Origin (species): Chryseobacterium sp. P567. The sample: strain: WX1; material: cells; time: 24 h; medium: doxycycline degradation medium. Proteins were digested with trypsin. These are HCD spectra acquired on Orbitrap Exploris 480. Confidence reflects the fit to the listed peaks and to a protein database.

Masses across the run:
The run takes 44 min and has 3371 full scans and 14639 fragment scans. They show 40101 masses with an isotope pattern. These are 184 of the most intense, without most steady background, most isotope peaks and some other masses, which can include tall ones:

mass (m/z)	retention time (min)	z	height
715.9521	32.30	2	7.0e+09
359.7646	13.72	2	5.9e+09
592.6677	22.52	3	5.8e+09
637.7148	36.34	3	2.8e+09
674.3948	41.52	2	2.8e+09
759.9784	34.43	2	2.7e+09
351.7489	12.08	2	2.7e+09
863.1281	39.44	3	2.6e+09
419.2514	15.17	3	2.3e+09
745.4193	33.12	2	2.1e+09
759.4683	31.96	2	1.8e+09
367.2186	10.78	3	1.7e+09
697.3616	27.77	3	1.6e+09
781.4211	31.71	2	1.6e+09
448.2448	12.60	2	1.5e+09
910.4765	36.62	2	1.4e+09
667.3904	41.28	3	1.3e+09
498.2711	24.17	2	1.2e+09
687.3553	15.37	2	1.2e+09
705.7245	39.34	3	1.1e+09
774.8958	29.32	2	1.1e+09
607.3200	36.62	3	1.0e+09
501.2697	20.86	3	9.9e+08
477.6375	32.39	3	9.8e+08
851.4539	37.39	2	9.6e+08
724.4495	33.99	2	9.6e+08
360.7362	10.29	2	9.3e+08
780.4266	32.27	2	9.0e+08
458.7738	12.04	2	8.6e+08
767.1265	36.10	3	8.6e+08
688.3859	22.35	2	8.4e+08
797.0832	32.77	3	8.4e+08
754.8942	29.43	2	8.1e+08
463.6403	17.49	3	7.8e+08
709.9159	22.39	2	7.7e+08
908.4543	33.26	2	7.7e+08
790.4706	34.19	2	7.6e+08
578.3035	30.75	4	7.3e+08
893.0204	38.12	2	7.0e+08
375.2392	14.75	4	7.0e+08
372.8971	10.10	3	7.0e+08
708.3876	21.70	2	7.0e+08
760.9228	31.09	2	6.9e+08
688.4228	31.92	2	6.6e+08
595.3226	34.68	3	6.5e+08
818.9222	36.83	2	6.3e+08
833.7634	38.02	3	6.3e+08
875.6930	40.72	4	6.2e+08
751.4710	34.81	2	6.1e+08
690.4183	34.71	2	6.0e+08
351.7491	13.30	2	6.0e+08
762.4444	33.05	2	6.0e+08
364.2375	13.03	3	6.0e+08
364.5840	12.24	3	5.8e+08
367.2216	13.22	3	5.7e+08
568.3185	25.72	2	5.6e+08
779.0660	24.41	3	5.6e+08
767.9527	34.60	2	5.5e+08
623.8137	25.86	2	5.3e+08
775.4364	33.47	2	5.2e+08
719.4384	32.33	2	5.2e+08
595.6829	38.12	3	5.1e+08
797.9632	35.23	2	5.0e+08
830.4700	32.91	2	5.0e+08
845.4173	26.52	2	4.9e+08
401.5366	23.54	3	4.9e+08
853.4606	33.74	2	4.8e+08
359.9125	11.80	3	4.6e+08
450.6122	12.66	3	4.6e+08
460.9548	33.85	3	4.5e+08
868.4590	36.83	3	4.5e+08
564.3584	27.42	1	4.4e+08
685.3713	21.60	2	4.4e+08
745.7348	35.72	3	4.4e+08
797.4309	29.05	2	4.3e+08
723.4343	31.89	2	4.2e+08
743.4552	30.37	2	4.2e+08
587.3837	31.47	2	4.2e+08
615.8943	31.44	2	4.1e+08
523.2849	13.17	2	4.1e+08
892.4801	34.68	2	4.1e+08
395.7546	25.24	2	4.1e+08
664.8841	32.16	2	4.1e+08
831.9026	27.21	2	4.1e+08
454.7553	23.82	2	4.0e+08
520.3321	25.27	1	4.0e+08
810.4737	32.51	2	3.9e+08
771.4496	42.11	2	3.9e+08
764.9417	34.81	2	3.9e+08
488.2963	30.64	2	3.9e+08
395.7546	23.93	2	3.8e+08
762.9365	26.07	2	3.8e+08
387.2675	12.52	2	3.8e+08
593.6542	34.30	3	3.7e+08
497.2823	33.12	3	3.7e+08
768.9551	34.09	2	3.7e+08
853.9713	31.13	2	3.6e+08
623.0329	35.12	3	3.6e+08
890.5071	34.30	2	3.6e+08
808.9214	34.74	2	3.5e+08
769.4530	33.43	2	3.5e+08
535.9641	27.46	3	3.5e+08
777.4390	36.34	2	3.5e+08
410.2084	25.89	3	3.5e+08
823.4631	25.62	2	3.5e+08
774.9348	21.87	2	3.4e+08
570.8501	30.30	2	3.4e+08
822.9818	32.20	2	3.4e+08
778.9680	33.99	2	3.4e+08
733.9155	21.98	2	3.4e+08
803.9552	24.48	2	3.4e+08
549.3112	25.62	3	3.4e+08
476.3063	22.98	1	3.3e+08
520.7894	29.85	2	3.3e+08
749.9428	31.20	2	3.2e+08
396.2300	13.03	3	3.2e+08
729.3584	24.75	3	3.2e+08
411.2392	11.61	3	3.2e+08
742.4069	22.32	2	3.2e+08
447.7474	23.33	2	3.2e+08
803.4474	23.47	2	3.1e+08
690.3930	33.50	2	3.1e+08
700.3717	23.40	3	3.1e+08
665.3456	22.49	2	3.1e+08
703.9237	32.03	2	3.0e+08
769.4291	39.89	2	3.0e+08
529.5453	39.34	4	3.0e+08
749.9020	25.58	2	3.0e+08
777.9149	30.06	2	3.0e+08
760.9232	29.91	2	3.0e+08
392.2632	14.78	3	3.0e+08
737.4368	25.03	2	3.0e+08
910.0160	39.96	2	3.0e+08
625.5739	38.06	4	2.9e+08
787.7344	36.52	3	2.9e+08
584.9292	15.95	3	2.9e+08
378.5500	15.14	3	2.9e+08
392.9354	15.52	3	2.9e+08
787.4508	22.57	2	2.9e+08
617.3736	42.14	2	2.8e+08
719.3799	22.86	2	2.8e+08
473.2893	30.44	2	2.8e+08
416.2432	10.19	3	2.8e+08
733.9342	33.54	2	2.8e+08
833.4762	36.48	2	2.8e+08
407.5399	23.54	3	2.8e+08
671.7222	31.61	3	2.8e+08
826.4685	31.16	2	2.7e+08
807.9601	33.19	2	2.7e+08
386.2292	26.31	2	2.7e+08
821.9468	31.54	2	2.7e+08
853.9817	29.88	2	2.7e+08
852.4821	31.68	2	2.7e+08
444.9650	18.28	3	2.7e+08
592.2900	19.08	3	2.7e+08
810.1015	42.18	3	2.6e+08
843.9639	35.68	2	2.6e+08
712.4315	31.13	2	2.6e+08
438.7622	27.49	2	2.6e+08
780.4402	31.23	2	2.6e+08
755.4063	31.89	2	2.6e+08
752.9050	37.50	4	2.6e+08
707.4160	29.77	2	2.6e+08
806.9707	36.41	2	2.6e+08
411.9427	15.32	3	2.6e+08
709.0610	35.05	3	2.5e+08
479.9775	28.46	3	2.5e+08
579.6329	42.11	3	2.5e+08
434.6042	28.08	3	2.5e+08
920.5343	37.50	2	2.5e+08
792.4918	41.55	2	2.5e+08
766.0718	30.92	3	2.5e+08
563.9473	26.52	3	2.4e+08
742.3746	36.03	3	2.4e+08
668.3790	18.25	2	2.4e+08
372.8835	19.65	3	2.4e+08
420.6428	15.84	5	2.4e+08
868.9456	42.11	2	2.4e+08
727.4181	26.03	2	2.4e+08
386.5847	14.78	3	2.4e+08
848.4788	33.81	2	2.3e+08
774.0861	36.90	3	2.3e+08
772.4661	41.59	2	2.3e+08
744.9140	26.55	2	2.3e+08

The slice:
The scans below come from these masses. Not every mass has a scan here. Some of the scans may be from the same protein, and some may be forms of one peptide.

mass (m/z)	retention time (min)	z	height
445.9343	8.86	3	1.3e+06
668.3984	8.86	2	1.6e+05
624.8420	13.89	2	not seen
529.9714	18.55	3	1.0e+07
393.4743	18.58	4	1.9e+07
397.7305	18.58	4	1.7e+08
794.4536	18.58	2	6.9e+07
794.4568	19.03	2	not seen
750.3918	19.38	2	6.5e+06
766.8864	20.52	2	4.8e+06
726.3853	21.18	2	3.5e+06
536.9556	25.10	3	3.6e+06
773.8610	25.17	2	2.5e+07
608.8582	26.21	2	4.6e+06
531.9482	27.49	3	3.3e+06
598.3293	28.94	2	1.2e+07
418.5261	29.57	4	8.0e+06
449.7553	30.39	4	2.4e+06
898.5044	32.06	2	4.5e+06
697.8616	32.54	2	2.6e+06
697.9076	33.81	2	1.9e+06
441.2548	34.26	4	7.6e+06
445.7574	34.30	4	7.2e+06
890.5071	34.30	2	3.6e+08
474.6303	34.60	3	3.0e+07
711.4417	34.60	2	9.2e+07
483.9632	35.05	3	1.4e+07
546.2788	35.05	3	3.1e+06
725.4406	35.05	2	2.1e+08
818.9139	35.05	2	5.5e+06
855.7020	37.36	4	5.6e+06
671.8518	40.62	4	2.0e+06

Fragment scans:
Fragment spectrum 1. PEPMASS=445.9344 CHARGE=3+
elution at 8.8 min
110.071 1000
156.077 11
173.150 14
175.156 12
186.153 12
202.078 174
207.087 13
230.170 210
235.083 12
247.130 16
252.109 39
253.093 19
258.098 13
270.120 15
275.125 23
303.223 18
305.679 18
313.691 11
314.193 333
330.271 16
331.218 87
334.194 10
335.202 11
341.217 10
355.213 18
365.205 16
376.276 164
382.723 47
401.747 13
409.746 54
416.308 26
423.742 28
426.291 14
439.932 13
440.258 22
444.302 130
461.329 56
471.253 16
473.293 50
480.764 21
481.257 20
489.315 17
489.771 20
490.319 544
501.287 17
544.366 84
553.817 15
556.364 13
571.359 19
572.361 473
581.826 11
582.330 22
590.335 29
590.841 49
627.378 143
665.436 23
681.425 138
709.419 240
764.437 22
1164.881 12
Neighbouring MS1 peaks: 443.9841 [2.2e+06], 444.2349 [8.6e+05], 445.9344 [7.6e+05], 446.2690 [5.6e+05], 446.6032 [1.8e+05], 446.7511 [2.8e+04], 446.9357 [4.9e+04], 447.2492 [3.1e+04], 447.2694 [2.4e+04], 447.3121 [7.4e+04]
Suggested sequence: [TMT6plex]-TLQHHNK[TMT6plex], 0.99
From: ATP-binding cassette domain-containing protein (EU348_21820, A0A411DTJ7, Chryseobacterium indologenes)
Peak labels: 110.071 [imm H], 230.170 [whole tag], 247.130 [internal HH-CO], 252.109 [internal HN], 275.125 [internal HH], 303.223 [a1+], 305.679 [y3-NH3++], 314.193 [y3++], 331.218 [b1+], 355.213 [b4++], 376.276 [y1+], 382.723 [y4++], 416.308 [a2+], 423.742 [b5++], 426.291 [b2-H2O+], 439.932 [p-H2O+++], 440.258 [p-NH3+++], 444.302 [b2+], 473.293 [y2-NH3+], 480.764 [b6++], 490.319 [y2+], 544.366 [a3+], 572.361 [b3+], 627.378 [y3+], 681.425 [a4+], 709.419 [b4+], 764.437 [y4+]

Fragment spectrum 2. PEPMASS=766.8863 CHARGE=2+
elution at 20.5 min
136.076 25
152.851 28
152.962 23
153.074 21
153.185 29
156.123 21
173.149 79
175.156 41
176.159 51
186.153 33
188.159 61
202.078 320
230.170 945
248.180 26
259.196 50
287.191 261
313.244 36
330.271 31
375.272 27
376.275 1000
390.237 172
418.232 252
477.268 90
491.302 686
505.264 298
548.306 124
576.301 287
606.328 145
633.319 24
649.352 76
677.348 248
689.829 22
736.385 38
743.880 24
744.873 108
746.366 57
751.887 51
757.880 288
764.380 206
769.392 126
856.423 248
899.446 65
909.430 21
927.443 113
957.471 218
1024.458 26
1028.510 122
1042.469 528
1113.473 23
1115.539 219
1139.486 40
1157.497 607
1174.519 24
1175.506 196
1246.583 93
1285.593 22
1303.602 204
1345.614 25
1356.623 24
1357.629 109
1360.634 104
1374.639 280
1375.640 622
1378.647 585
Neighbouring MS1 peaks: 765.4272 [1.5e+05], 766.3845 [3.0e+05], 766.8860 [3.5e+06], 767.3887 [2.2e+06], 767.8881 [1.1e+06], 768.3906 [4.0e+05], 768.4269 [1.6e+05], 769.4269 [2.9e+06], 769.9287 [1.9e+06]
Suggested sequence: [TMT6plex]-GMSATSYDDK[TMT6plex], 0.99
From: Patatin (EU348_19140, A0A411DS57, Chryseobacterium indologenes)
Peak labels: 136.076 [imm Y], 230.170 [whole tag], 259.196 [a1+], 287.191 [b1+], 376.275 [y1+], 390.237 [a2+], 418.232 [b2+], 477.268 [a3+], 491.302 [y2+], 505.264 [b3+], 548.306 [a4+], 576.301 [b4+], 606.328 [y3+], 649.352 [a5+], 677.348 [b5+], 736.385 [a6+], 746.366 [b6-H2O+], 757.880 [p-H2O++], 764.380 [b6+], 769.392 [y4+], 856.423 [y5+], 899.446 [a7+], 909.430 [b7-H2O+], 927.443 [b7+], 957.471 [y6+], 1024.458 [b8-H2O+], 1028.510 [y7+], 1042.469 [b8+], 1115.539 [y8+], 1139.486 [b9-H2O+], 1157.497 [b9+], 1246.583 [y9+]

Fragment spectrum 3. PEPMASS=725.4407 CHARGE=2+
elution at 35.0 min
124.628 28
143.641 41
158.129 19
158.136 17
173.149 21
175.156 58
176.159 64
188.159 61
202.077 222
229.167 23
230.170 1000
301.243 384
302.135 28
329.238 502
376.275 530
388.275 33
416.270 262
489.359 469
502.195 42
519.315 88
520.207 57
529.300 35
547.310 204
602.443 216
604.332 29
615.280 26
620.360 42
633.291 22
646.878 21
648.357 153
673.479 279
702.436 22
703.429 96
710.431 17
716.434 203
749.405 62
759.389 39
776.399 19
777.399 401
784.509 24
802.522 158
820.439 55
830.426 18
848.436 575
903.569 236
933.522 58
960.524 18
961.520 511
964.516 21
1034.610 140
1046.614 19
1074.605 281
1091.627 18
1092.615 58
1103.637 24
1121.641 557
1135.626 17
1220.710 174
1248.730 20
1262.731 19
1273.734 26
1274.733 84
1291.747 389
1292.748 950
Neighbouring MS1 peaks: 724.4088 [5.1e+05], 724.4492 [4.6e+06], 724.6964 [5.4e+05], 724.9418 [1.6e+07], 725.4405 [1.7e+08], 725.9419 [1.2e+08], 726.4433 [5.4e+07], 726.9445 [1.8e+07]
Suggested sequence: [TMT6plex]-VSMTEAILK[TMT6plex], 0.99
From: Lysine--tRNA ligase (lysS, A0AAD0YZA9, Chryseobacterium indologenes)
Peak labels: 230.170 [whole tag], 301.243 [a1+], 302.135 [internal TEA], 329.238 [b1+], 376.275 [y1+], 388.275 [a2+], 416.270 [b2+], 489.359 [y2+], 519.315 [a3+], 529.300 [b3-H2O+], 547.310 [b3+], 602.443 [y3+], 620.360 [a4+], 648.357 [b4+], 673.479 [y4+], 716.434 [p-H2O++], 749.405 [a5+], 759.389 [b5-H2O+], 777.399 [b5+], 784.509 [y5-H2O+], 802.522 [y5+], 820.439 [a6+], 830.426 [b6-H2O+], 848.436 [b6+], 903.569 [y6+], 933.522 [a7+], 961.520 [b7+], 1034.610 [y7+], 1046.614 [a8+], 1074.605 [b8+], 1103.637 [y8-H2O+], 1121.641 [y8+]

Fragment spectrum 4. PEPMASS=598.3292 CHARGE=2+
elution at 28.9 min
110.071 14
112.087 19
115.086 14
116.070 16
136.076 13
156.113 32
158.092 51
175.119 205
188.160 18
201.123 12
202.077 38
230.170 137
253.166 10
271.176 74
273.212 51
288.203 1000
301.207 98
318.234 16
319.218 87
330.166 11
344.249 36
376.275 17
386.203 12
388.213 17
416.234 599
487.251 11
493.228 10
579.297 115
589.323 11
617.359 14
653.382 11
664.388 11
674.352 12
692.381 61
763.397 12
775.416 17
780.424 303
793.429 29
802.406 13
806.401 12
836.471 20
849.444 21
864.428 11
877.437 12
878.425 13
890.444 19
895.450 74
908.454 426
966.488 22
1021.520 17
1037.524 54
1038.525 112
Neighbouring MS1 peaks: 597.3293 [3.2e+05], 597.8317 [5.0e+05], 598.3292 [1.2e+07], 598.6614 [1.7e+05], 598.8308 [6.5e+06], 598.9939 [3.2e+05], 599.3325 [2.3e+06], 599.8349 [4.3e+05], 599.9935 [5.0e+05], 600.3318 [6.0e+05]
Suggested sequence: [TMT6plex]-AN[Deamidated]YLTDLR, 0.99
From: Large ribosomal subunit protein uL23 (rplW, A0A411DNH2, Chryseobacterium indologenes)
Peak labels: 112.087 [imm R-NH3], 136.076 [imm Y], 158.092 [y1-NH3+], 175.119 [y1+], 230.170 [whole tag], 271.176 [y2-NH3+], 273.212 [a1+], 288.203 [y2+], 301.207 [b1+], 330.166 [internal LTD], 386.203 [y3-NH3+], 416.234 [b2+], 487.251 [y4-NH3+], 493.228 [internal N[Deamidated]YLT], 579.297 [b3+], 589.323 [p-H2O++], 617.359 [y5+], 664.388 [a4+], 692.381 [b4+], 763.397 [y6-NH3+], 775.416 [b5-H2O+], 780.424 [y6+], 793.429 [b5+], 877.437 [y7-H2O+], 878.425 [y7-NH3+], 890.444 [b6-H2O+], 895.450 [y7+], 908.454 [b6+]

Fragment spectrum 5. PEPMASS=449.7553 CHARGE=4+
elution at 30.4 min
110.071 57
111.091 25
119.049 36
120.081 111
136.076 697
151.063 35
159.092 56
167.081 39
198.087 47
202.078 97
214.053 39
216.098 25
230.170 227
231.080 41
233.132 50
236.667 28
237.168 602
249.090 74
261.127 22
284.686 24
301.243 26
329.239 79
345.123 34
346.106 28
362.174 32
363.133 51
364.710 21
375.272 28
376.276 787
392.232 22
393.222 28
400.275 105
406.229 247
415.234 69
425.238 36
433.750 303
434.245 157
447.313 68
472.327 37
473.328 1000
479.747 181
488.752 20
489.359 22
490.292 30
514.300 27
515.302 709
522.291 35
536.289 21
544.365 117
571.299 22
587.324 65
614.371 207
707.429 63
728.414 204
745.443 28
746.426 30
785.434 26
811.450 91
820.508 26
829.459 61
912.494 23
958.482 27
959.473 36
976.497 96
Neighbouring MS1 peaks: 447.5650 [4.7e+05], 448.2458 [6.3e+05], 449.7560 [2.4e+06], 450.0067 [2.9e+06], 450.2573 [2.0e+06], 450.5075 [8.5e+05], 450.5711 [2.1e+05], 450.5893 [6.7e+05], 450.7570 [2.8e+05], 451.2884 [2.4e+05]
Suggested sequence: [TMT6plex]-VADVNTM[Oxidation]IYAPK[TMT6plex], 0.99
From: Large ribosomal subunit protein uL23 (rplW, A0A411DNH2, Chryseobacterium indologenes)
Peak labels: 136.076 [imm Y], 198.087 [internal NT-H2O], 216.098 [internal NT], 230.170 [whole tag], 231.080 [internal TM[Oxidation]-H2O], 233.132 [internal M[Oxidation]I-CO], 237.168 [y2++], 249.090 [internal TM[Oxidation]], 261.127 [internal M[Oxidation]I], 301.243 [a1+], 329.239 [b1+], 345.123 [internal NTM[Oxidation]-H2O], 362.174 [internal TM[Oxidation]I], 363.133 [internal NTM[Oxidation]], 376.276 [y1+], 400.275 [b2+], 473.328 [y2+], 515.302 [b3+], 544.365 [y3+], 614.371 [b4+], 707.429 [y4+], 728.414 [b5+], 811.450 [b6-H2O+], 820.508 [y5+], 829.459 [b6+], 912.494 [b7-CH4SO+], 958.482 [b7-H2O+], 959.473 [b7-NH3+], 976.497 [b7+]

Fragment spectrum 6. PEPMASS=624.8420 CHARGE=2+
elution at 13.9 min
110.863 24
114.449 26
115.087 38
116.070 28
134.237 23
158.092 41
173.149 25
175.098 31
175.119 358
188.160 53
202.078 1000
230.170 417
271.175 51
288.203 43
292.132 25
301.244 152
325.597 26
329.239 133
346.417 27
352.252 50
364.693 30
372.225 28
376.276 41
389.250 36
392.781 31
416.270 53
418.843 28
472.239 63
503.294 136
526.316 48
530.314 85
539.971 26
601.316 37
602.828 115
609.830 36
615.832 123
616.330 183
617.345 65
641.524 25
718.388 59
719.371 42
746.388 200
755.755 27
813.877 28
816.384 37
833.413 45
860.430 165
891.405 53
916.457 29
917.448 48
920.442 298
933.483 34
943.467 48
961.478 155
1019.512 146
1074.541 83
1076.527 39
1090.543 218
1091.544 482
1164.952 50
Suggested sequence: [TMT6plex]-VSNSENTLR, 0.99
From: 3,4-dihydroxy-2-butanone 4-phosphate synthase (ribB, A0A411DK72, Chryseobacterium indologenes)
Peak labels: 158.092 [y1-NH3+], 175.119 [y1+], 230.170 [whole tag], 271.175 [y2-NH3+], 288.203 [y2+], 301.244 [a1+], 329.239 [b1+], 372.225 [y3-NH3+], 389.250 [y3+], 416.270 [b2+], 503.294 [y4+], 530.314 [b3+], 615.832 [p-H2O++], 616.330 [p-NH3++], 617.345 [b4+], 718.388 [a5+], 719.371 [y6+], 746.388 [b5+], 816.384 [y7-NH3+], 833.413 [y7+], 860.430 [b6+], 920.442 [y8+], 933.483 [a7+], 943.467 [b7-H2O+], 961.478 [b7+]

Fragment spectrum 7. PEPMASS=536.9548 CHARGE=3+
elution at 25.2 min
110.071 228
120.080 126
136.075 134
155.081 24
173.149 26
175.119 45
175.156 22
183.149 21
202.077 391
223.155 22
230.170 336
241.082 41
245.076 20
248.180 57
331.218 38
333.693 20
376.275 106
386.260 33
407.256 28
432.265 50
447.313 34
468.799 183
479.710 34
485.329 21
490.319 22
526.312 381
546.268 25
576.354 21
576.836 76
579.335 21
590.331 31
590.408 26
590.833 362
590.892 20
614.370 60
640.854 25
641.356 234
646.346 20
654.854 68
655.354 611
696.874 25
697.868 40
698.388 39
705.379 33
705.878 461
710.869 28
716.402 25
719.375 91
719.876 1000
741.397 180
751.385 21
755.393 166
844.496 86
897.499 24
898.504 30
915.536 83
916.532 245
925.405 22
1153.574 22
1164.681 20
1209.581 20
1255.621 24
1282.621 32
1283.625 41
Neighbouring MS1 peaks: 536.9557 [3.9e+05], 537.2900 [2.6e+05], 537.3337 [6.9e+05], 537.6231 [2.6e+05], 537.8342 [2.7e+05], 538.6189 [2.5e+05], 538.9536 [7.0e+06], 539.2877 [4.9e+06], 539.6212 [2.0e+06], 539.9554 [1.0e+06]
Suggested sequence: no reliable match

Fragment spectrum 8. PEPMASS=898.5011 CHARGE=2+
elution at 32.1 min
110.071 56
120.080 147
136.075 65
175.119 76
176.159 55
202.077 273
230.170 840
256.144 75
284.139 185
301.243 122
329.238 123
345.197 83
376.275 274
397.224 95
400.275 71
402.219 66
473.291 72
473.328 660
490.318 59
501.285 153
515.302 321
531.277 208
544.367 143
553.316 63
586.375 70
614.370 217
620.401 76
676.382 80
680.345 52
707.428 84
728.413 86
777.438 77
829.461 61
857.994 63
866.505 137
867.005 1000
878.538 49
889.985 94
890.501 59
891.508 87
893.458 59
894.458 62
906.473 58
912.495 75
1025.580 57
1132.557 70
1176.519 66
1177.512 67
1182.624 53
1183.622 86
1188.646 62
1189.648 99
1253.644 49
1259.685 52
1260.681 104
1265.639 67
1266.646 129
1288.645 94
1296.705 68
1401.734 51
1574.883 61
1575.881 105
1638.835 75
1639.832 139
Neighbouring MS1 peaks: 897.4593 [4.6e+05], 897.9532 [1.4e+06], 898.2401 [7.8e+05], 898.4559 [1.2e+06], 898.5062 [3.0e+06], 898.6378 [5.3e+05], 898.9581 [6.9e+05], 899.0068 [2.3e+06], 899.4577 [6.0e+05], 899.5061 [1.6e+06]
Same neutral mass as scan 5, in a different charge state, but 2 min later. The peaks in common include that scan's b3+, b4+, b5+, b6+, y1+, y2+, y3+ and y4+.
Suggested sequence: [TMT6plex]-VADVNTM[Oxidation]IYAPK[TMT6plex], 0.99
From: Large ribosomal subunit protein uL23 (rplW, A0A411DNH2, Chryseobacterium indologenes)
Peak labels: 136.075 [imm Y], 230.170 [whole tag], 301.243 [a1+], 329.238 [b1+], 376.275 [y1+], 400.275 [b2+], 473.328 [y2+], 515.302 [b3+], 544.367 [y3+], 586.375 [a4+], 614.370 [b4+], 707.428 [y4+], 728.413 [b5+], 829.461 [b6+], 866.505 [p-CH4SO++], 889.985 [p-NH3++], 912.495 [b7-CH4SO+], 1025.580 [b8-CH4SO+], 1188.646 [b9-CH4SO+], 1259.685 [b10-CH4SO+]

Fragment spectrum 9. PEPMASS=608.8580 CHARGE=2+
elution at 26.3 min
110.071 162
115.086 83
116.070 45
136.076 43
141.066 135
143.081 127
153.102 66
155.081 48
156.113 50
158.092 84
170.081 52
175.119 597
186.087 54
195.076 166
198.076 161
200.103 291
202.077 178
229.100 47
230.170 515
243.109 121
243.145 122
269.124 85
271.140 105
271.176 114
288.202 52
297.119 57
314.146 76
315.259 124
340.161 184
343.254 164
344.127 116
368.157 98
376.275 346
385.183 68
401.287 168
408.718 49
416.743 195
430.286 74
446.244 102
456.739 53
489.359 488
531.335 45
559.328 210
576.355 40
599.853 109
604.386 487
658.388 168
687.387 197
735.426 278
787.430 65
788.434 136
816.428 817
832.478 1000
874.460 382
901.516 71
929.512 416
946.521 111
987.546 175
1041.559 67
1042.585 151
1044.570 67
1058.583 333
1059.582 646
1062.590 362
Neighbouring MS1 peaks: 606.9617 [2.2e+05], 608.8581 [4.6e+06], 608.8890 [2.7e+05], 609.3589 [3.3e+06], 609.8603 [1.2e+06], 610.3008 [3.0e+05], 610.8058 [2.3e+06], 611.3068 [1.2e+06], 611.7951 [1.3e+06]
Suggested sequence: [TMT6plex]-LSEQEIIR, 0.99
From: Lysine--tRNA ligase (lysS, A0AAD0YZA9, Chryseobacterium indologenes)
Peak labels: 158.092 [y1-NH3+], 175.119 [y1+], 230.170 [whole tag], 271.176 [y2-NH3+], 288.202 [y2+], 315.259 [a1+], 343.254 [b1+], 401.287 [y3+], 430.286 [b2+], 531.335 [a3+], 559.328 [b3+], 599.853 [p-H2O++], 658.388 [y5+], 687.387 [b4+], 787.430 [y6+], 788.434 [a5+], 816.428 [b5+], 874.460 [y7+], 901.516 [a6+], 929.512 [b6+]

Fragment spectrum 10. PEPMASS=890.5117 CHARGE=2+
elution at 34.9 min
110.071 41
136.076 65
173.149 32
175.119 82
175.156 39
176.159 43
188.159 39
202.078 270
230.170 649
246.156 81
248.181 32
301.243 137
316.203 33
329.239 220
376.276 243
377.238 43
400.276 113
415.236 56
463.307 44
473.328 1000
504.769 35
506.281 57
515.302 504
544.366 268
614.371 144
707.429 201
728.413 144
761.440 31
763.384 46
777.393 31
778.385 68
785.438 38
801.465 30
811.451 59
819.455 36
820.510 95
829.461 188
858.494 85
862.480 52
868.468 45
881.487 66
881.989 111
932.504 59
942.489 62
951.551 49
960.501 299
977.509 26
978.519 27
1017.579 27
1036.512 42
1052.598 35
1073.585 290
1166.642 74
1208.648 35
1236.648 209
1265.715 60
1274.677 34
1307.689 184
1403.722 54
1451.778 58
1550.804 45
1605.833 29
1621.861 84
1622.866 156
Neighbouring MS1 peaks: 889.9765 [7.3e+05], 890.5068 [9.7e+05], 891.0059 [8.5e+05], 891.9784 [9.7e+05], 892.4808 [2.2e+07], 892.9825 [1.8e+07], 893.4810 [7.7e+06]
Relative to scan 8, this peptide measures about 15.98 Da lighter. Recurring here: that scan's b3+, b4+, b5+, b6+, y1+, y2+, y3+ and y4+.
Suggested sequence: [TMT6plex]-VADVNTMIYAPK[TMT6plex], 0.99
From: Large ribosomal subunit protein uL23 (rplW, A0A411DNH2, Chryseobacterium indologenes)
Peak labels: 136.076 [imm Y], 230.170 [whole tag], 301.243 [a1+], 329.239 [b1+], 376.276 [y1+], 400.276 [b2+], 473.328 [y2+], 515.302 [b3+], 544.366 [y3+], 614.371 [b4+], 707.429 [y4+], 728.413 [b5+], 801.465 [a6+], 811.451 [b6-H2O+], 820.510 [y5+], 829.461 [b6+], 881.989 [p-NH3++], 932.504 [a7+], 942.489 [b7-H2O+], 951.551 [y6+], 960.501 [b7+], 1052.598 [y7+], 1073.585 [b8+], 1166.642 [y8+], 1208.648 [a9+], 1236.648 [b9+], 1265.715 [y9+], 1307.689 [b10+], 1451.778 [y11+]

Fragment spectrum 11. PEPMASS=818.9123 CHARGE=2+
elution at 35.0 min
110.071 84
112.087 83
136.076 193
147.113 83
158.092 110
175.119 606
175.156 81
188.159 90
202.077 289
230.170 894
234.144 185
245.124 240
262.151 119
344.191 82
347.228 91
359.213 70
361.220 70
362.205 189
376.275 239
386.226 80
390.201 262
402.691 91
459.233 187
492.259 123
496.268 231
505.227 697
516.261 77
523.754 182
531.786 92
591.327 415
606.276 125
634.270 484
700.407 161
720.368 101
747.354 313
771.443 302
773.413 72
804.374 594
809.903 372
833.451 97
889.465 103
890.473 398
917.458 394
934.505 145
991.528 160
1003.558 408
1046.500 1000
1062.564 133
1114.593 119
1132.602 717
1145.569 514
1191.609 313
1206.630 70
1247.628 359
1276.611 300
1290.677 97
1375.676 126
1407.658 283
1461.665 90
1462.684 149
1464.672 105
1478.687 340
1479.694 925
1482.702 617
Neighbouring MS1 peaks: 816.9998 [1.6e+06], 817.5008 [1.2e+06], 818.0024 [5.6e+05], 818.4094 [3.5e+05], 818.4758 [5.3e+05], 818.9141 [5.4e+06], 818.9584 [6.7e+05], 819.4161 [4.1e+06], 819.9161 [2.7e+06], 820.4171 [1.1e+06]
Suggested sequence: [TMT6plex]-C[Carbamidomethyl]DELGLEVMVSR, 0.99
From: 3,4-dihydroxy-2-butanone 4-phosphate synthase (ribB, A0A411DK72, Chryseobacterium indologenes)
Peak labels: 112.087 [imm R-NH3], 158.092 [y1-NH3+], 175.119 [y1+], 230.170 [whole tag], 245.124 [y2-NH3+], 262.151 [y2+], 344.191 [y3-NH3+], 361.220 [y3+], 362.205 [a1+], 390.201 [b1+], 492.259 [y4+], 505.227 [b2+], 591.327 [y5+], 606.276 [a3+], 634.270 [b3+], 720.368 [y6+], 747.354 [b4+], 804.374 [b5+], 809.903 [p-H2O++], 833.451 [y7+], 889.465 [a6+], 890.473 [y8+], 917.458 [b6+], 1003.558 [y9+], 1046.500 [b7+], 1114.593 [y10-H2O+], 1132.602 [y10+], 1145.569 [b8+], 1247.628 [y11+], 1276.611 [b9+], 1375.676 [b10+]

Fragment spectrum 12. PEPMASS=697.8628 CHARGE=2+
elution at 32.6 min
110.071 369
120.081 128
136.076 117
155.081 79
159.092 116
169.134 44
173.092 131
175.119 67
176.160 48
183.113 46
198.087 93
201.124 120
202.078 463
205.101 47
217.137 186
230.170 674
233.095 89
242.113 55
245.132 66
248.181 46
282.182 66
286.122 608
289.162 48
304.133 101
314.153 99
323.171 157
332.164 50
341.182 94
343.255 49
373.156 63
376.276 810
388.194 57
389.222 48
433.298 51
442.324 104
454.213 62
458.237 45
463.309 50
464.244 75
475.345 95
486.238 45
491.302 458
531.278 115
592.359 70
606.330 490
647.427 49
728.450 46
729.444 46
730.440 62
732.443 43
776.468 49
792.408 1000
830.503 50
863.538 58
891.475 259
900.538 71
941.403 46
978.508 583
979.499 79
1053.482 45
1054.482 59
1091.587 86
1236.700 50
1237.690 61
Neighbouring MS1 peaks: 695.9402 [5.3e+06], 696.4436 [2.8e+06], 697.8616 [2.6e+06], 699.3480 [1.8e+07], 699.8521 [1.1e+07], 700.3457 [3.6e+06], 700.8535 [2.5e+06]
Suggested sequence: ATMISVWDDK[TMT6plex], 0.99
From: Gliding motility protein GldC (AOB46_04035, A0A0N0IYH9, Chryseobacterium indologenes)
Peak labels: 155.081 [b2-H2O+], 159.092 [imm W], 173.092 [b2+], 183.113 [internal IS-H2O], 201.124 [internal IS], 205.101 [internal TM-CO], 217.137 [internal MI-CO], 230.170 [whole tag], 233.095 [internal TM], 245.132 [internal MI], 286.122 [b3-H2O+], 304.133 [b3+], 314.153 [internal MIS-H2O], 332.164 [internal MIS], 376.276 [y1+], 486.238 [b5-H2O+], 491.302 [y2+], 606.330 [y3+], 792.408 [y4+], 891.475 [y5+], 978.508 [y6+], 1091.587 [y7+]

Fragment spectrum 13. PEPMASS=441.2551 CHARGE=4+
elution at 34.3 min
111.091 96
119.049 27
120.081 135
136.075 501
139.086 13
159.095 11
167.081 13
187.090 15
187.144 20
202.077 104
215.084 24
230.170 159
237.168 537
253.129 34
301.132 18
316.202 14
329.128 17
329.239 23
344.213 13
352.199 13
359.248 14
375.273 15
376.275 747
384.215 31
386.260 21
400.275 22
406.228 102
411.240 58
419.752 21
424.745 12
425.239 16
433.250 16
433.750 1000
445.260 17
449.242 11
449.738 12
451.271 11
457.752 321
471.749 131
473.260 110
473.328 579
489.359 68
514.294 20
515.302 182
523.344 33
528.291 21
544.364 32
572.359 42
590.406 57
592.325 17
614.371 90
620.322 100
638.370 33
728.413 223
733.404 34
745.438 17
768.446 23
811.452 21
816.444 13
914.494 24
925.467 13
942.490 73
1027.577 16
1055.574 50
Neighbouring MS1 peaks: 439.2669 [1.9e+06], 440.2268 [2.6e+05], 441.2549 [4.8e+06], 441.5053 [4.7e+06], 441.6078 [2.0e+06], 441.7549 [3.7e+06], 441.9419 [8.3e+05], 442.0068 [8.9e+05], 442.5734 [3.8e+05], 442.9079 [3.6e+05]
Relative to scan 10, this peptide measures about 18.02 Da lighter. Recurring here: scan 10's b1+, b2+, b3+, b4+, b5+, y1+, y2+ and y3+. Shifted by that mass: scan 10's b6+ to 811.452, b7+ to 942.490, b8+ to 1055.574.
Suggested sequence: [TMT6plex]-VADVNT[Dehydrated]MIYAPK[TMT6plex], 0.90
From: Large ribosomal subunit protein uL23 (rplW, A0A411DNH2, Chryseobacterium indologenes)
Peak labels: 136.075 [imm Y], 187.090 [internal T[Dehydrated]M-CO], 215.084 [internal T[Dehydrated]M], 230.170 [whole tag], 237.168 [y2++], 329.128 [internal NT[Dehydrated]M], 329.239 [b1+], 359.248 [y1-NH3+], 376.275 [y1+], 400.275 [b2+], 473.328 [y2+], 515.302 [b3+], 544.364 [y3+], 614.371 [b4+], 728.413 [b5+], 811.452 [b6+], 914.494 [a7+], 925.467 [b7-NH3+], 942.490 [b7+], 1027.577 [a8+], 1055.574 [b8+]

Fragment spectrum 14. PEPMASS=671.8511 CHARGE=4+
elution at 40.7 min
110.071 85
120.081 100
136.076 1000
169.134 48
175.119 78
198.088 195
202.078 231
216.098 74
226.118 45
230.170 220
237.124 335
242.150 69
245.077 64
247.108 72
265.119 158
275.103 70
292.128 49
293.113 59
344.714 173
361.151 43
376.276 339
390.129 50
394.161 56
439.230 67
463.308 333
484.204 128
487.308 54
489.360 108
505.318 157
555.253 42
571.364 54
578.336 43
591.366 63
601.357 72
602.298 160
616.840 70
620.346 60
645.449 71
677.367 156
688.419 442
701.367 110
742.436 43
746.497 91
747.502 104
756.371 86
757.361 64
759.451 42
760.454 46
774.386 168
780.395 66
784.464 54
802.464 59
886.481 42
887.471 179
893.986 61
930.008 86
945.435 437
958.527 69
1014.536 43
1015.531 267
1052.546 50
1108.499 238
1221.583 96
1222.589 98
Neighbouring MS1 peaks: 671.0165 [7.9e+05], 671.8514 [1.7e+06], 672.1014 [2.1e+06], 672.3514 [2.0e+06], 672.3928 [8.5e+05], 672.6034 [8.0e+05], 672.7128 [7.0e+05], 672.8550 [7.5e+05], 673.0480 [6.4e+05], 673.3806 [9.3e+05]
Suggested sequence: [TMT6plex]-ENEVEDYILVSAYGANPQSK[TMT6plex], 0.99
From: Semialdehyde dehydrogenase (EU348_11340, A0A411DMZ3, Chryseobacterium indologenes)
Peak labels: 136.076 [imm Y], 198.088 [internal QS-H2O], 216.098 [internal QS], 226.118 [internal PQ], 230.170 [whole tag], 245.077 [internal ED], 292.128 [internal AYG], 344.714 [y4++], 376.276 [y1+], 463.308 [y2+], 591.366 [y3+], 602.298 [b3+], 688.419 [y4+], 701.367 [b4+], 802.464 [y5+], 945.435 [b6+], 1108.499 [b7+], 1221.583 [b8+], 1222.589 [b8+ isotope]

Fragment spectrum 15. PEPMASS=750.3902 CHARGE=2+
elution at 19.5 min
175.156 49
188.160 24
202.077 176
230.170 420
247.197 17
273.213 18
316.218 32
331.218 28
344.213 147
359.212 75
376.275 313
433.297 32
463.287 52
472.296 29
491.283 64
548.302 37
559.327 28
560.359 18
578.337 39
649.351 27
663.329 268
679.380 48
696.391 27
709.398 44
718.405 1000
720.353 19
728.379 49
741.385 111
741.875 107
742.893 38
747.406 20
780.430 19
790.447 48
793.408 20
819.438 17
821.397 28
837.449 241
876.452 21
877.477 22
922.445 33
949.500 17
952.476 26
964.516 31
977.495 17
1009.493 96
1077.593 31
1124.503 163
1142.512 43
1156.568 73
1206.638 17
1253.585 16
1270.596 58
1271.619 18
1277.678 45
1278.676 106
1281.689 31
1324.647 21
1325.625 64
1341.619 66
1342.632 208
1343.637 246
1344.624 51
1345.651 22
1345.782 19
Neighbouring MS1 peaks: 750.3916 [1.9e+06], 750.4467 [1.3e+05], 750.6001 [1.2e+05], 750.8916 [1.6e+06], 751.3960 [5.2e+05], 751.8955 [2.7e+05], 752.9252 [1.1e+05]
Suggested sequence: [TMT6plex]-NFGDGTTSDK[TMT6plex], 0.99
From: PKD domain-containing protein (EU348_11675, A0A411DN53, Chryseobacterium indologenes)
Peak labels: 230.170 [whole tag], 316.218 [a1+], 344.213 [b1+], 376.275 [y1+], 463.287 [a2+], 491.283 [b2+], 548.302 [b3+], 578.337 [y3+], 663.329 [b4+], 679.380 [y4+], 720.353 [b5+], 741.385 [p-H2O++], 741.875 [p-NH3++], 780.430 [y5+], 793.408 [a6+], 819.438 [y6-H2O+], 821.397 [b6+], 837.449 [y6+], 922.445 [b7+], 952.476 [y7+], 1124.503 [b9+], 1156.568 [y9+]

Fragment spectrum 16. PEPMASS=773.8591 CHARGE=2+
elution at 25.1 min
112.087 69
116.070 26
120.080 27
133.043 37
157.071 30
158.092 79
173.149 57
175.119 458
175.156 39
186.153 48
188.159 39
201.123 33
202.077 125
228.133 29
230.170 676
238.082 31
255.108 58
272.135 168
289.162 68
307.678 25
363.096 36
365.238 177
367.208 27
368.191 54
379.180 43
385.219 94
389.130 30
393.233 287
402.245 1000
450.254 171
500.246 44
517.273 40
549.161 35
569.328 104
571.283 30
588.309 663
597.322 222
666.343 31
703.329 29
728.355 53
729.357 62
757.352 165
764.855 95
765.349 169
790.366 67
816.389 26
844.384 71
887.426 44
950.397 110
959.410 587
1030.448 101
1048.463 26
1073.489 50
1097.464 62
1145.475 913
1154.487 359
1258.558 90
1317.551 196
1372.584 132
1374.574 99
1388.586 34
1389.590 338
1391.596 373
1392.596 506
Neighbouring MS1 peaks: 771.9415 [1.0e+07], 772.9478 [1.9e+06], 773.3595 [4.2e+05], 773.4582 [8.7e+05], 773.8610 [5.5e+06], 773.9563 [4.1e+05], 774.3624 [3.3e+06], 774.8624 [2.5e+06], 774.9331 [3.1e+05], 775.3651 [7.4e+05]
Suggested sequence: [TMT6plex]-YGFC[Carbamidomethyl]SDADLNR, 0.99
From: Carboxypeptidase regulatory-like domain-containing protein (EU348_19795, A0A411DSG3, Chryseobacterium indologenes)
Peak labels: 112.087 [imm R-NH3], 120.080 [imm F], 133.043 [imm C(cam)], 158.092 [y1-NH3+], 175.119 [y1+], 228.133 [internal LN], 230.170 [whole tag], 272.135 [y2-NH3+], 289.162 [y2+], 363.096 [internal C[Carbamidomethyl]SD], 365.238 [a1+], 385.219 [y3-NH3+], 389.130 [internal SDAD], 393.233 [b1+], 402.245 [y3+], 450.254 [b2+], 500.246 [y4-NH3+], 517.273 [y4+], 569.328 [a3+], 571.283 [y5-NH3+], 588.309 [y5+], 597.322 [b3+], 703.329 [y6+], 729.357 [a4+], 757.352 [b4+], 764.855 [p-H2O++], 765.349 [p-NH3++], 790.366 [y7+], 816.389 [a5+], 844.384 [b5+], 950.397 [y8+], 959.410 [b6+], 1030.448 [b7+], 1097.464 [y9+], 1145.475 [b8+], 1154.487 [y10+], 1258.558 [b9+]

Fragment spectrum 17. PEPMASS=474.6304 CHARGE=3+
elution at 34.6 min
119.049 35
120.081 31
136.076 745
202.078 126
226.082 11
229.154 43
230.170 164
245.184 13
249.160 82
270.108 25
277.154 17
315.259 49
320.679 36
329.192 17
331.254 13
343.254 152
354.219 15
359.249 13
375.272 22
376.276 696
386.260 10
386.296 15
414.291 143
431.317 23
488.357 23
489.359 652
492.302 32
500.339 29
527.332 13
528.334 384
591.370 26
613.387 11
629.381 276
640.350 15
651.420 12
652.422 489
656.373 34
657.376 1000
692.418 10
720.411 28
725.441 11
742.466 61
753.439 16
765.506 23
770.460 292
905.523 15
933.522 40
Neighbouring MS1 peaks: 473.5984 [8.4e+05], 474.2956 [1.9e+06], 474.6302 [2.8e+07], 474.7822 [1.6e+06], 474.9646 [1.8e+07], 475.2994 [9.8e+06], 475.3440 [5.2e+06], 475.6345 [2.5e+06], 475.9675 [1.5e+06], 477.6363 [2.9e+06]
Suggested sequence: [TMT6plex]-IANELYLK[TMT6plex], 0.99
From: Lysine--tRNA ligase (lysS, A0AAD0YZA9, Chryseobacterium indologenes)
Peak labels: 136.076 [imm Y], 230.170 [whole tag], 245.184 [y2++], 249.160 [internal LY-CO], 277.154 [internal LY], 315.259 [a1+], 343.254 [b1+], 359.249 [y1-NH3+], 376.276 [y1+], 386.296 [a2+], 414.291 [b2+], 489.359 [y2+], 500.339 [a3+], 528.334 [b3+], 629.381 [a4+], 640.350 [b4-NH3+], 652.422 [y3+], 657.376 [b4+], 742.466 [a5+], 753.439 [b5-NH3+], 765.506 [y4+], 770.460 [b5+], 905.523 [a6+], 933.522 [b6+]

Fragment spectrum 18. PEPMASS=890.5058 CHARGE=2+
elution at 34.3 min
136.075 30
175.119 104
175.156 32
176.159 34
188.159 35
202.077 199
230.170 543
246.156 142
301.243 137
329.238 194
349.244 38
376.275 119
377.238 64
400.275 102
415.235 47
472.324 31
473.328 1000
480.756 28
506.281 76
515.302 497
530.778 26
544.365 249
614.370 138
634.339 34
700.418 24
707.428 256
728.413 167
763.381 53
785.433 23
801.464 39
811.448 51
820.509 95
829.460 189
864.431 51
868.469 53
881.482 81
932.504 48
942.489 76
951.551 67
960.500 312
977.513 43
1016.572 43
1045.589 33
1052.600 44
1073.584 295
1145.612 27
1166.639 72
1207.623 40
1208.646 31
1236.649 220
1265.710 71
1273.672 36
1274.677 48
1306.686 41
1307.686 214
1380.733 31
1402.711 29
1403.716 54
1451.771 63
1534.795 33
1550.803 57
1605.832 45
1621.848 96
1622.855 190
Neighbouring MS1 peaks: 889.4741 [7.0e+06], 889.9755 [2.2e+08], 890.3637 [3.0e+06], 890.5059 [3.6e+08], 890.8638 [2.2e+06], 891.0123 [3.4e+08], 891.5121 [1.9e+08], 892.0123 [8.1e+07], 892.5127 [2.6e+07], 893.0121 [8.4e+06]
Same precursor as scan 10. Shared peaks include that scan's y3+, y4+, y5+, y6+, y7+, y8+, y9+ and y11+.
Suggested sequence: [TMT6plex]-VADVNTMIYAPK[TMT6plex], 0.99
From: Large ribosomal subunit protein uL23 (rplW, A0A411DNH2, Chryseobacterium indologenes)
Peak labels: 136.075 [imm Y], 230.170 [whole tag], 301.243 [a1+], 329.238 [b1+], 376.275 [y1+], 400.275 [b2+], 473.328 [y2+], 515.302 [b3+], 544.365 [y3+], 614.370 [b4+], 700.418 [a5+], 707.428 [y4+], 728.413 [b5+], 801.464 [a6+], 811.448 [b6-H2O+], 820.509 [y5+], 829.460 [b6+], 932.504 [a7+], 942.489 [b7-H2O+], 951.551 [y6+], 960.500 [b7+], 1045.589 [a8+], 1052.600 [y7+], 1073.584 [b8+], 1166.639 [y8+], 1208.646 [a9+], 1236.649 [b9+], 1265.710 [y9+], 1307.686 [b10+], 1380.733 [y10+], 1451.771 [y11+]

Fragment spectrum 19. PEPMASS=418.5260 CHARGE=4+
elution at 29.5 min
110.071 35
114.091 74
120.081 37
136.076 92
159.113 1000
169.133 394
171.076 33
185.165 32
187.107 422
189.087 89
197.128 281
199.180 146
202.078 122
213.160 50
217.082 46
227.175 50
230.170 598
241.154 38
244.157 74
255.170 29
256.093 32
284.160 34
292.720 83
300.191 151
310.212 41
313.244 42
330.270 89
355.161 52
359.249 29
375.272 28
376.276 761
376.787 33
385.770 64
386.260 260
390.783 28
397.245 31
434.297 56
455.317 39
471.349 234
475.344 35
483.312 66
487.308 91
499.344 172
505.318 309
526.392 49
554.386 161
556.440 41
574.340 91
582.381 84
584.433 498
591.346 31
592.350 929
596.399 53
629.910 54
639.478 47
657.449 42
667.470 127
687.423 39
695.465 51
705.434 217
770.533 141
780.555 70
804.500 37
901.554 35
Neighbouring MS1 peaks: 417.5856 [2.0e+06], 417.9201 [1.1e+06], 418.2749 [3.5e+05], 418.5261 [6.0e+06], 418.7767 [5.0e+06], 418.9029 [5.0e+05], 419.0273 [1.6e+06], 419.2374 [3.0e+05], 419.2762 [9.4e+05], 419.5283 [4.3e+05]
Suggested sequence: SVIIK[TMT6plex]PVISEK[TMT6plex], 0.99
From: Large ribosomal subunit protein uL23 (rplW, A0A411DNH2, Chryseobacterium indologenes)
Peak labels: 159.113 [a2+], 169.133 [internal PV-CO], 185.165 [internal VI-CO], 187.107 [b2+], 189.087 [internal SE-CO], 197.128 [internal PV], 199.180 [internal II-CO], 213.160 [internal VI], 217.082 [internal SE], 227.175 [internal II], 230.170 [whole tag], 244.157 [y2-H2O++], 300.191 [b3+], 310.212 [internal PVI], 359.249 [y1-NH3+], 376.276 [y1+], 385.770 [b5++], 397.245 [internal PVIS], 434.297 [b6++], 455.317 [internal K[TMT6plex]P], 471.349 [internal IK[TMT6plex]], 487.308 [y2-H2O+], 505.318 [y2+], 554.386 [internal K[TMT6plex]PV], 574.340 [y3-H2O+], 584.433 [internal IIK[TMT6plex]], 592.350 [y3+], 629.910 [y7++], 667.470 [internal IK[TMT6plex]PV], 687.423 [y4-H2O+], 705.434 [y4+], 770.533 [b5+], 804.500 [y5+], 901.554 [y6+]

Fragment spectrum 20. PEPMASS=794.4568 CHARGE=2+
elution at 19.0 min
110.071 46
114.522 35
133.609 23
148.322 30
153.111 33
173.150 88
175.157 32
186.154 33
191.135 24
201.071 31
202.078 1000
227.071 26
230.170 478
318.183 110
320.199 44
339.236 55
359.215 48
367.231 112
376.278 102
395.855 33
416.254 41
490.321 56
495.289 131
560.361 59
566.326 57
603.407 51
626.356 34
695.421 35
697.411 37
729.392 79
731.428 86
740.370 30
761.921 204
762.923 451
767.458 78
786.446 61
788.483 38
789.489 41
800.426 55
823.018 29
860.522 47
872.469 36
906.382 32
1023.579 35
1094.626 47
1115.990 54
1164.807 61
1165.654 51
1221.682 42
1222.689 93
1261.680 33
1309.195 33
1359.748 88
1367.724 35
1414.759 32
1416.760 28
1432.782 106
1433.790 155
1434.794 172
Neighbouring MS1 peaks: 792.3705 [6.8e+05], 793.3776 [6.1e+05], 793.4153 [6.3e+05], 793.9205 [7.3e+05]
Suggested sequence: [TMT6plex]-HGAAYAANLNK[TMT6plex], 0.99
From: Superoxide dismutase (EG352_16895, A0A1Z3W7F0, Chryseobacterium indologenes)
Peak labels: 110.071 [imm H], 230.170 [whole tag], 339.236 [a1+], 367.231 [b1+], 376.278 [y1+], 490.321 [y2+], 495.289 [b3+], 566.326 [b4+], 603.407 [y3+], 729.392 [b5+], 788.483 [y5+], 800.426 [b6+], 1221.682 [y10+]

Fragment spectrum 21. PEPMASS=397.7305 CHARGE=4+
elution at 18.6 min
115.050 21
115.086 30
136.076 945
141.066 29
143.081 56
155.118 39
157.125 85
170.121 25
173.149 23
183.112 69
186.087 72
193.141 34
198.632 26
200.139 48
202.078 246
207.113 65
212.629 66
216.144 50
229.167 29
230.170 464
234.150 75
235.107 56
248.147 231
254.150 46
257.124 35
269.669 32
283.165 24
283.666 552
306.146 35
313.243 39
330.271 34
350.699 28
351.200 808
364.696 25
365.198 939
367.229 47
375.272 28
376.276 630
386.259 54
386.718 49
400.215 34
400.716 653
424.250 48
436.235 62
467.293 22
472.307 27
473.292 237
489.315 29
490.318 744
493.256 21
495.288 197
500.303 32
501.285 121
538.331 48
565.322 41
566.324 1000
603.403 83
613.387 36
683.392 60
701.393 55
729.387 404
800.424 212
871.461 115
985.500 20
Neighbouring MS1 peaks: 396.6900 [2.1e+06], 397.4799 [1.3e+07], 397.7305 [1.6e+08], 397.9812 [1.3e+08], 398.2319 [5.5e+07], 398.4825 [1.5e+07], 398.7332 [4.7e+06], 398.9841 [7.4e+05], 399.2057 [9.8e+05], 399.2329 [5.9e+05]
Same neutral mass as scan 20, at another charge and at about the same time. Recurring here: that scan's b1+, b3+, b4+, b5+, b6+, y1+, y2+ and y3+.
Suggested sequence: [TMT6plex]-HGAAYAANLNK[TMT6plex], 0.99
From: Superoxide dismutase (EG352_16895, A0A1Z3W7F0, Chryseobacterium indologenes)
Peak labels: 115.086 [internal AA-CO], 136.076 [imm Y], 143.081 [internal AA], 186.087 [internal AN], 207.113 [internal AY-CO], 212.629 [b2++], 230.170 [whole tag], 235.107 [internal AY], 248.147 [b3++], 257.124 [internal AAN], 283.666 [b4++], 306.146 [internal AAY], 365.198 [b5++], 367.229 [b1+], 376.276 [y1+], 400.716 [b6++], 424.250 [b2+], 436.235 [b7++], 467.293 [a3+], 472.307 [y2-H2O+], 473.292 [y2-NH3+], 490.318 [y2+], 493.256 [b8++], 495.288 [b3+], 538.331 [a4+], 566.324 [b4+], 603.403 [y3+], 701.393 [a5+], 729.387 [b5+], 800.424 [b6+], 871.461 [b7+], 985.500 [b8+]

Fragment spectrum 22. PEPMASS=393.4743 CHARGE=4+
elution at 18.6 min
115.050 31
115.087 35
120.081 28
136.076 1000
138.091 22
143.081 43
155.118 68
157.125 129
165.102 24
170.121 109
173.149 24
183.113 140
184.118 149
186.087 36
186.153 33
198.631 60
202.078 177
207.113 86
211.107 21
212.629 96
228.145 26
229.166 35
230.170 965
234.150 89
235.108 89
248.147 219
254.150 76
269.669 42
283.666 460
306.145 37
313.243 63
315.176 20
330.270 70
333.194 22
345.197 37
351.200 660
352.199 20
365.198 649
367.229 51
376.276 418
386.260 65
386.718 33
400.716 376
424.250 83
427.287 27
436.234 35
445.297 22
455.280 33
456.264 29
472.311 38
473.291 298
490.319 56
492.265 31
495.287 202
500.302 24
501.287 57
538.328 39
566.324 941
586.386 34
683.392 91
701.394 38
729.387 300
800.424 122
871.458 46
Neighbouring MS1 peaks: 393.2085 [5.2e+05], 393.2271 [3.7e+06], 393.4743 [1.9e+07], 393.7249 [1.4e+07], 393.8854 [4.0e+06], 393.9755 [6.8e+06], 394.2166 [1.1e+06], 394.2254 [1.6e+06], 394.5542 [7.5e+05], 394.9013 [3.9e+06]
Compared with scan 21, the neutral mass is about 17.02 Da lighter. The peaks in common include that scan's b4++, b5+, b5++, b6+, b6++, b7+, b7++ and y1+. Moved by the same mass: scan 21's y2+ to 473.291.
Suggested sequence: [TMT6plex]-HGAAYAANLN[Ammonia-loss]K[TMT6plex], 0.70; or [TMT6plex]-HGAAYAAN[Ammonia-loss]LNK[TMT6plex], 0.05
Same sequence; the site is what is uncertain.
From: Superoxide dismutase (EG352_16895, A0A1Z3W7F0, Chryseobacterium indologenes), if the peptide is right
Peak labels for the leading candidate: 115.087 [internal AA-CO], 136.076 [imm Y], 143.081 [internal AA], 183.113 [internal LN[Ammonia-loss]-CO], 184.118 [b1++], 186.087 [internal AN], 207.113 [internal AY-CO], 211.107 [internal LN[Ammonia-loss]], 212.629 [b2++], 230.170 [whole tag], 235.108 [internal AY], 248.147 [b3++], 283.666 [b4++], 306.145 [internal AAY], 365.198 [b5++], 367.229 [b1+], 376.276 [y1+], 400.716 [b6++], 424.250 [b2+], 436.234 [b7++], 455.280 [y2-H2O+], 456.264 [y2-NH3+], 473.291 [y2+], 495.287 [b3+], 538.328 [a4+], 566.324 [b4+], 683.392 [y4-NH3+], 701.394 [a5+], 729.387 [b5+], 800.424 [b6+], 871.458 [b7+]

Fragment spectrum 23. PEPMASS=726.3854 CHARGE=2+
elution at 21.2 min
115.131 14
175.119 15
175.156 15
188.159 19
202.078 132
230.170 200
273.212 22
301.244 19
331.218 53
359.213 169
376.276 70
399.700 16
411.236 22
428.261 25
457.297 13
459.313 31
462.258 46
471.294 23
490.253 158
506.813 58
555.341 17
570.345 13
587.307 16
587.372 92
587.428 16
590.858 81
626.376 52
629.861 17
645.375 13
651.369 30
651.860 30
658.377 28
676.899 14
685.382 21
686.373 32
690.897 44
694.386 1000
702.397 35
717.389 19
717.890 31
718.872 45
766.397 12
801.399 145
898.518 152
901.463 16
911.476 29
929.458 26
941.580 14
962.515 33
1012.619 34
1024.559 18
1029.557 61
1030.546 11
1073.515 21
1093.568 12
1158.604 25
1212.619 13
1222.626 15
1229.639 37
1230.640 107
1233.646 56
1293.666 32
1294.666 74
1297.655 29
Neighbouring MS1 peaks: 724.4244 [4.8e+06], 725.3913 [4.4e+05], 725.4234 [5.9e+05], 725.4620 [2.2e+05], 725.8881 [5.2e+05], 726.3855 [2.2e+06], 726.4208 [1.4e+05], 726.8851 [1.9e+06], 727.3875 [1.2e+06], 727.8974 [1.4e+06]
Suggested sequence: [TMT6plex]-EMPVDQM[Oxidation]K[TMT6plex], 0.99
From: Gliding motility protein GldC (AOB46_04035, A0A0N0IYH9, Chryseobacterium indologenes)
Peak labels: 230.170 [whole tag], 331.218 [a1+], 359.213 [b1+], 376.276 [y1+], 459.313 [y2-CH4SO+], 462.258 [a2+], 490.253 [b2+], 587.307 [b3+], 587.372 [y3-CH4SO+], 651.369 [y3+], 658.377 [a4+], 686.373 [b4+], 694.386 [p-CH4SO++], 702.397 [y4-CH4SO+], 766.397 [y4+], 801.399 [b5+], 898.518 [y6-CH4SO+], 901.463 [a6+], 929.458 [b6+], 962.515 [y6+], 1029.557 [y7-CH4SO+]

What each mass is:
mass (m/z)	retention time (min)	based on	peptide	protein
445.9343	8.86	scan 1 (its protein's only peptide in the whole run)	[TMT6plex]-TLQHHNK[TMT6plex]	ATP-binding cassette domain-containing protein (A0A411DTJ7) (rests on one peptide)
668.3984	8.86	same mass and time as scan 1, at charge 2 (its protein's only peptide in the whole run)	[TMT6plex]-TLQHHNK[TMT6plex]	ATP-binding cassette domain-containing protein (A0A411DTJ7) (rests on one peptide)
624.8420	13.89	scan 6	[TMT6plex]-VSNSENTLR	ribB
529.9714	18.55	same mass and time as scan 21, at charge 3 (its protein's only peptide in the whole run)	[TMT6plex]-HGAAYAANLNK[TMT6plex]	Superoxide dismutase (A0A1Z3W7F0) (rests on one peptide)
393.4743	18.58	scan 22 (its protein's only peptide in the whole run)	[TMT6plex]-HGAAYAANLN[Ammonia-loss]K[TMT6plex] (uncertain)	Superoxide dismutase (A0A1Z3W7F0), if the peptide is right (rests on one peptide)
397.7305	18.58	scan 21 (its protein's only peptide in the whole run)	[TMT6plex]-HGAAYAANLNK[TMT6plex]	Superoxide dismutase (A0A1Z3W7F0) (rests on one peptide)
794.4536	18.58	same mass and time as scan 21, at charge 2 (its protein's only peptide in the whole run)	[TMT6plex]-HGAAYAANLNK[TMT6plex]	Superoxide dismutase (A0A1Z3W7F0) (rests on one peptide)
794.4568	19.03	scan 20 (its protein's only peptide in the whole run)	[TMT6plex]-HGAAYAANLNK[TMT6plex]	Superoxide dismutase (A0A1Z3W7F0) (rests on one peptide)
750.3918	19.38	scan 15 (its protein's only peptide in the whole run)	[TMT6plex]-NFGDGTTSDK[TMT6plex]	PKD domain-containing protein (A0A411DN53) (rests on one peptide)
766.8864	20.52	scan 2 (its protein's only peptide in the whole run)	[TMT6plex]-GMSATSYDDK[TMT6plex]	Patatin (A0A411DS57) (rests on one peptide)
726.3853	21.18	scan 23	[TMT6plex]-EMPVDQM[Oxidation]K[TMT6plex]	Gliding motility protein GldC (A0A0N0IYH9)
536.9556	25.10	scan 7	unassigned	-
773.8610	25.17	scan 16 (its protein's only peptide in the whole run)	[TMT6plex]-YGFC[Carbamidomethyl]SDADLNR	Carboxypeptidase regulatory-like domain-containing protein (A0A411DSG3) (rests on one peptide)
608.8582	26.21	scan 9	[TMT6plex]-LSEQEIIR	lysS
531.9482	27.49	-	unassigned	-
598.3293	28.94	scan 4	[TMT6plex]-AN[Deamidated]YLTDLR	rplW
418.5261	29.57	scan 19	SVIIK[TMT6plex]PVISEK[TMT6plex]	rplW
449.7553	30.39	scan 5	[TMT6plex]-VADVNTM[Oxidation]IYAPK[TMT6plex]	rplW
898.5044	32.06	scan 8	[TMT6plex]-VADVNTM[Oxidation]IYAPK[TMT6plex]	rplW
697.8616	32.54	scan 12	ATMISVWDDK[TMT6plex]	Gliding motility protein GldC (A0A0N0IYH9)
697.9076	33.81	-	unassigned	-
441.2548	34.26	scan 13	[TMT6plex]-VADVNT[Dehydrated]MIYAPK[TMT6plex]	rplW
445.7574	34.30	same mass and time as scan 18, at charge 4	[TMT6plex]-VADVNTMIYAPK[TMT6plex]	rplW
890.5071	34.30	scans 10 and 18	[TMT6plex]-VADVNTMIYAPK[TMT6plex]	rplW
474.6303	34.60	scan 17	[TMT6plex]-IANELYLK[TMT6plex]	lysS
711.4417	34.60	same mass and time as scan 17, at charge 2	[TMT6plex]-IANELYLK[TMT6plex]	lysS
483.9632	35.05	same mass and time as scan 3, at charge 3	[TMT6plex]-VSMTEAILK[TMT6plex]	lysS
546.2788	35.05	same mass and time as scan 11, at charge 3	[TMT6plex]-C[Carbamidomethyl]DELGLEVMVSR	ribB
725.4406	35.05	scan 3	[TMT6plex]-VSMTEAILK[TMT6plex]	lysS
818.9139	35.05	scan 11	[TMT6plex]-C[Carbamidomethyl]DELGLEVMVSR	ribB
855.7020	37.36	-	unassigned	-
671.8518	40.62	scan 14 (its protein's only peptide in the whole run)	[TMT6plex]-ENEVEDYILVSAYGANPQSK[TMT6plex]	Semialdehyde dehydrogenase (A0A411DMZ3) (rests on one peptide)

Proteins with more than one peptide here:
- Scans 3, 9 and 17: 3 peptides of Lysine--tRNA ligase (lysS, A0AAD0YZA9, Chryseobacterium indologenes). These scans cover residues 3-10, 232-239 and 321-329 of its 565 residues.
- Scans 4, 5, 8, 10, 13, 18 and 19: 3 peptides of Large ribosomal subunit protein uL23 (rplW, A0A411DNH2, Chryseobacterium indologenes). These scans cover residues 2-20 and 48-59 of its 96 residues.
- Scans 6 and 11: 2 peptides of 3,4-dihydroxy-2-butanone 4-phosphate synthase (ribB, A0A411DK72, Chryseobacterium indologenes). These scans cover residues 68-79 and 299-307 of its 373 residues.
- Scans 12 and 23: 2 peptides of Gliding motility protein GldC (AOB46_04035, A0A0N0IYH9, Chryseobacterium indologenes). These scans cover residues 37-46 and 59-66 of its 108 residues.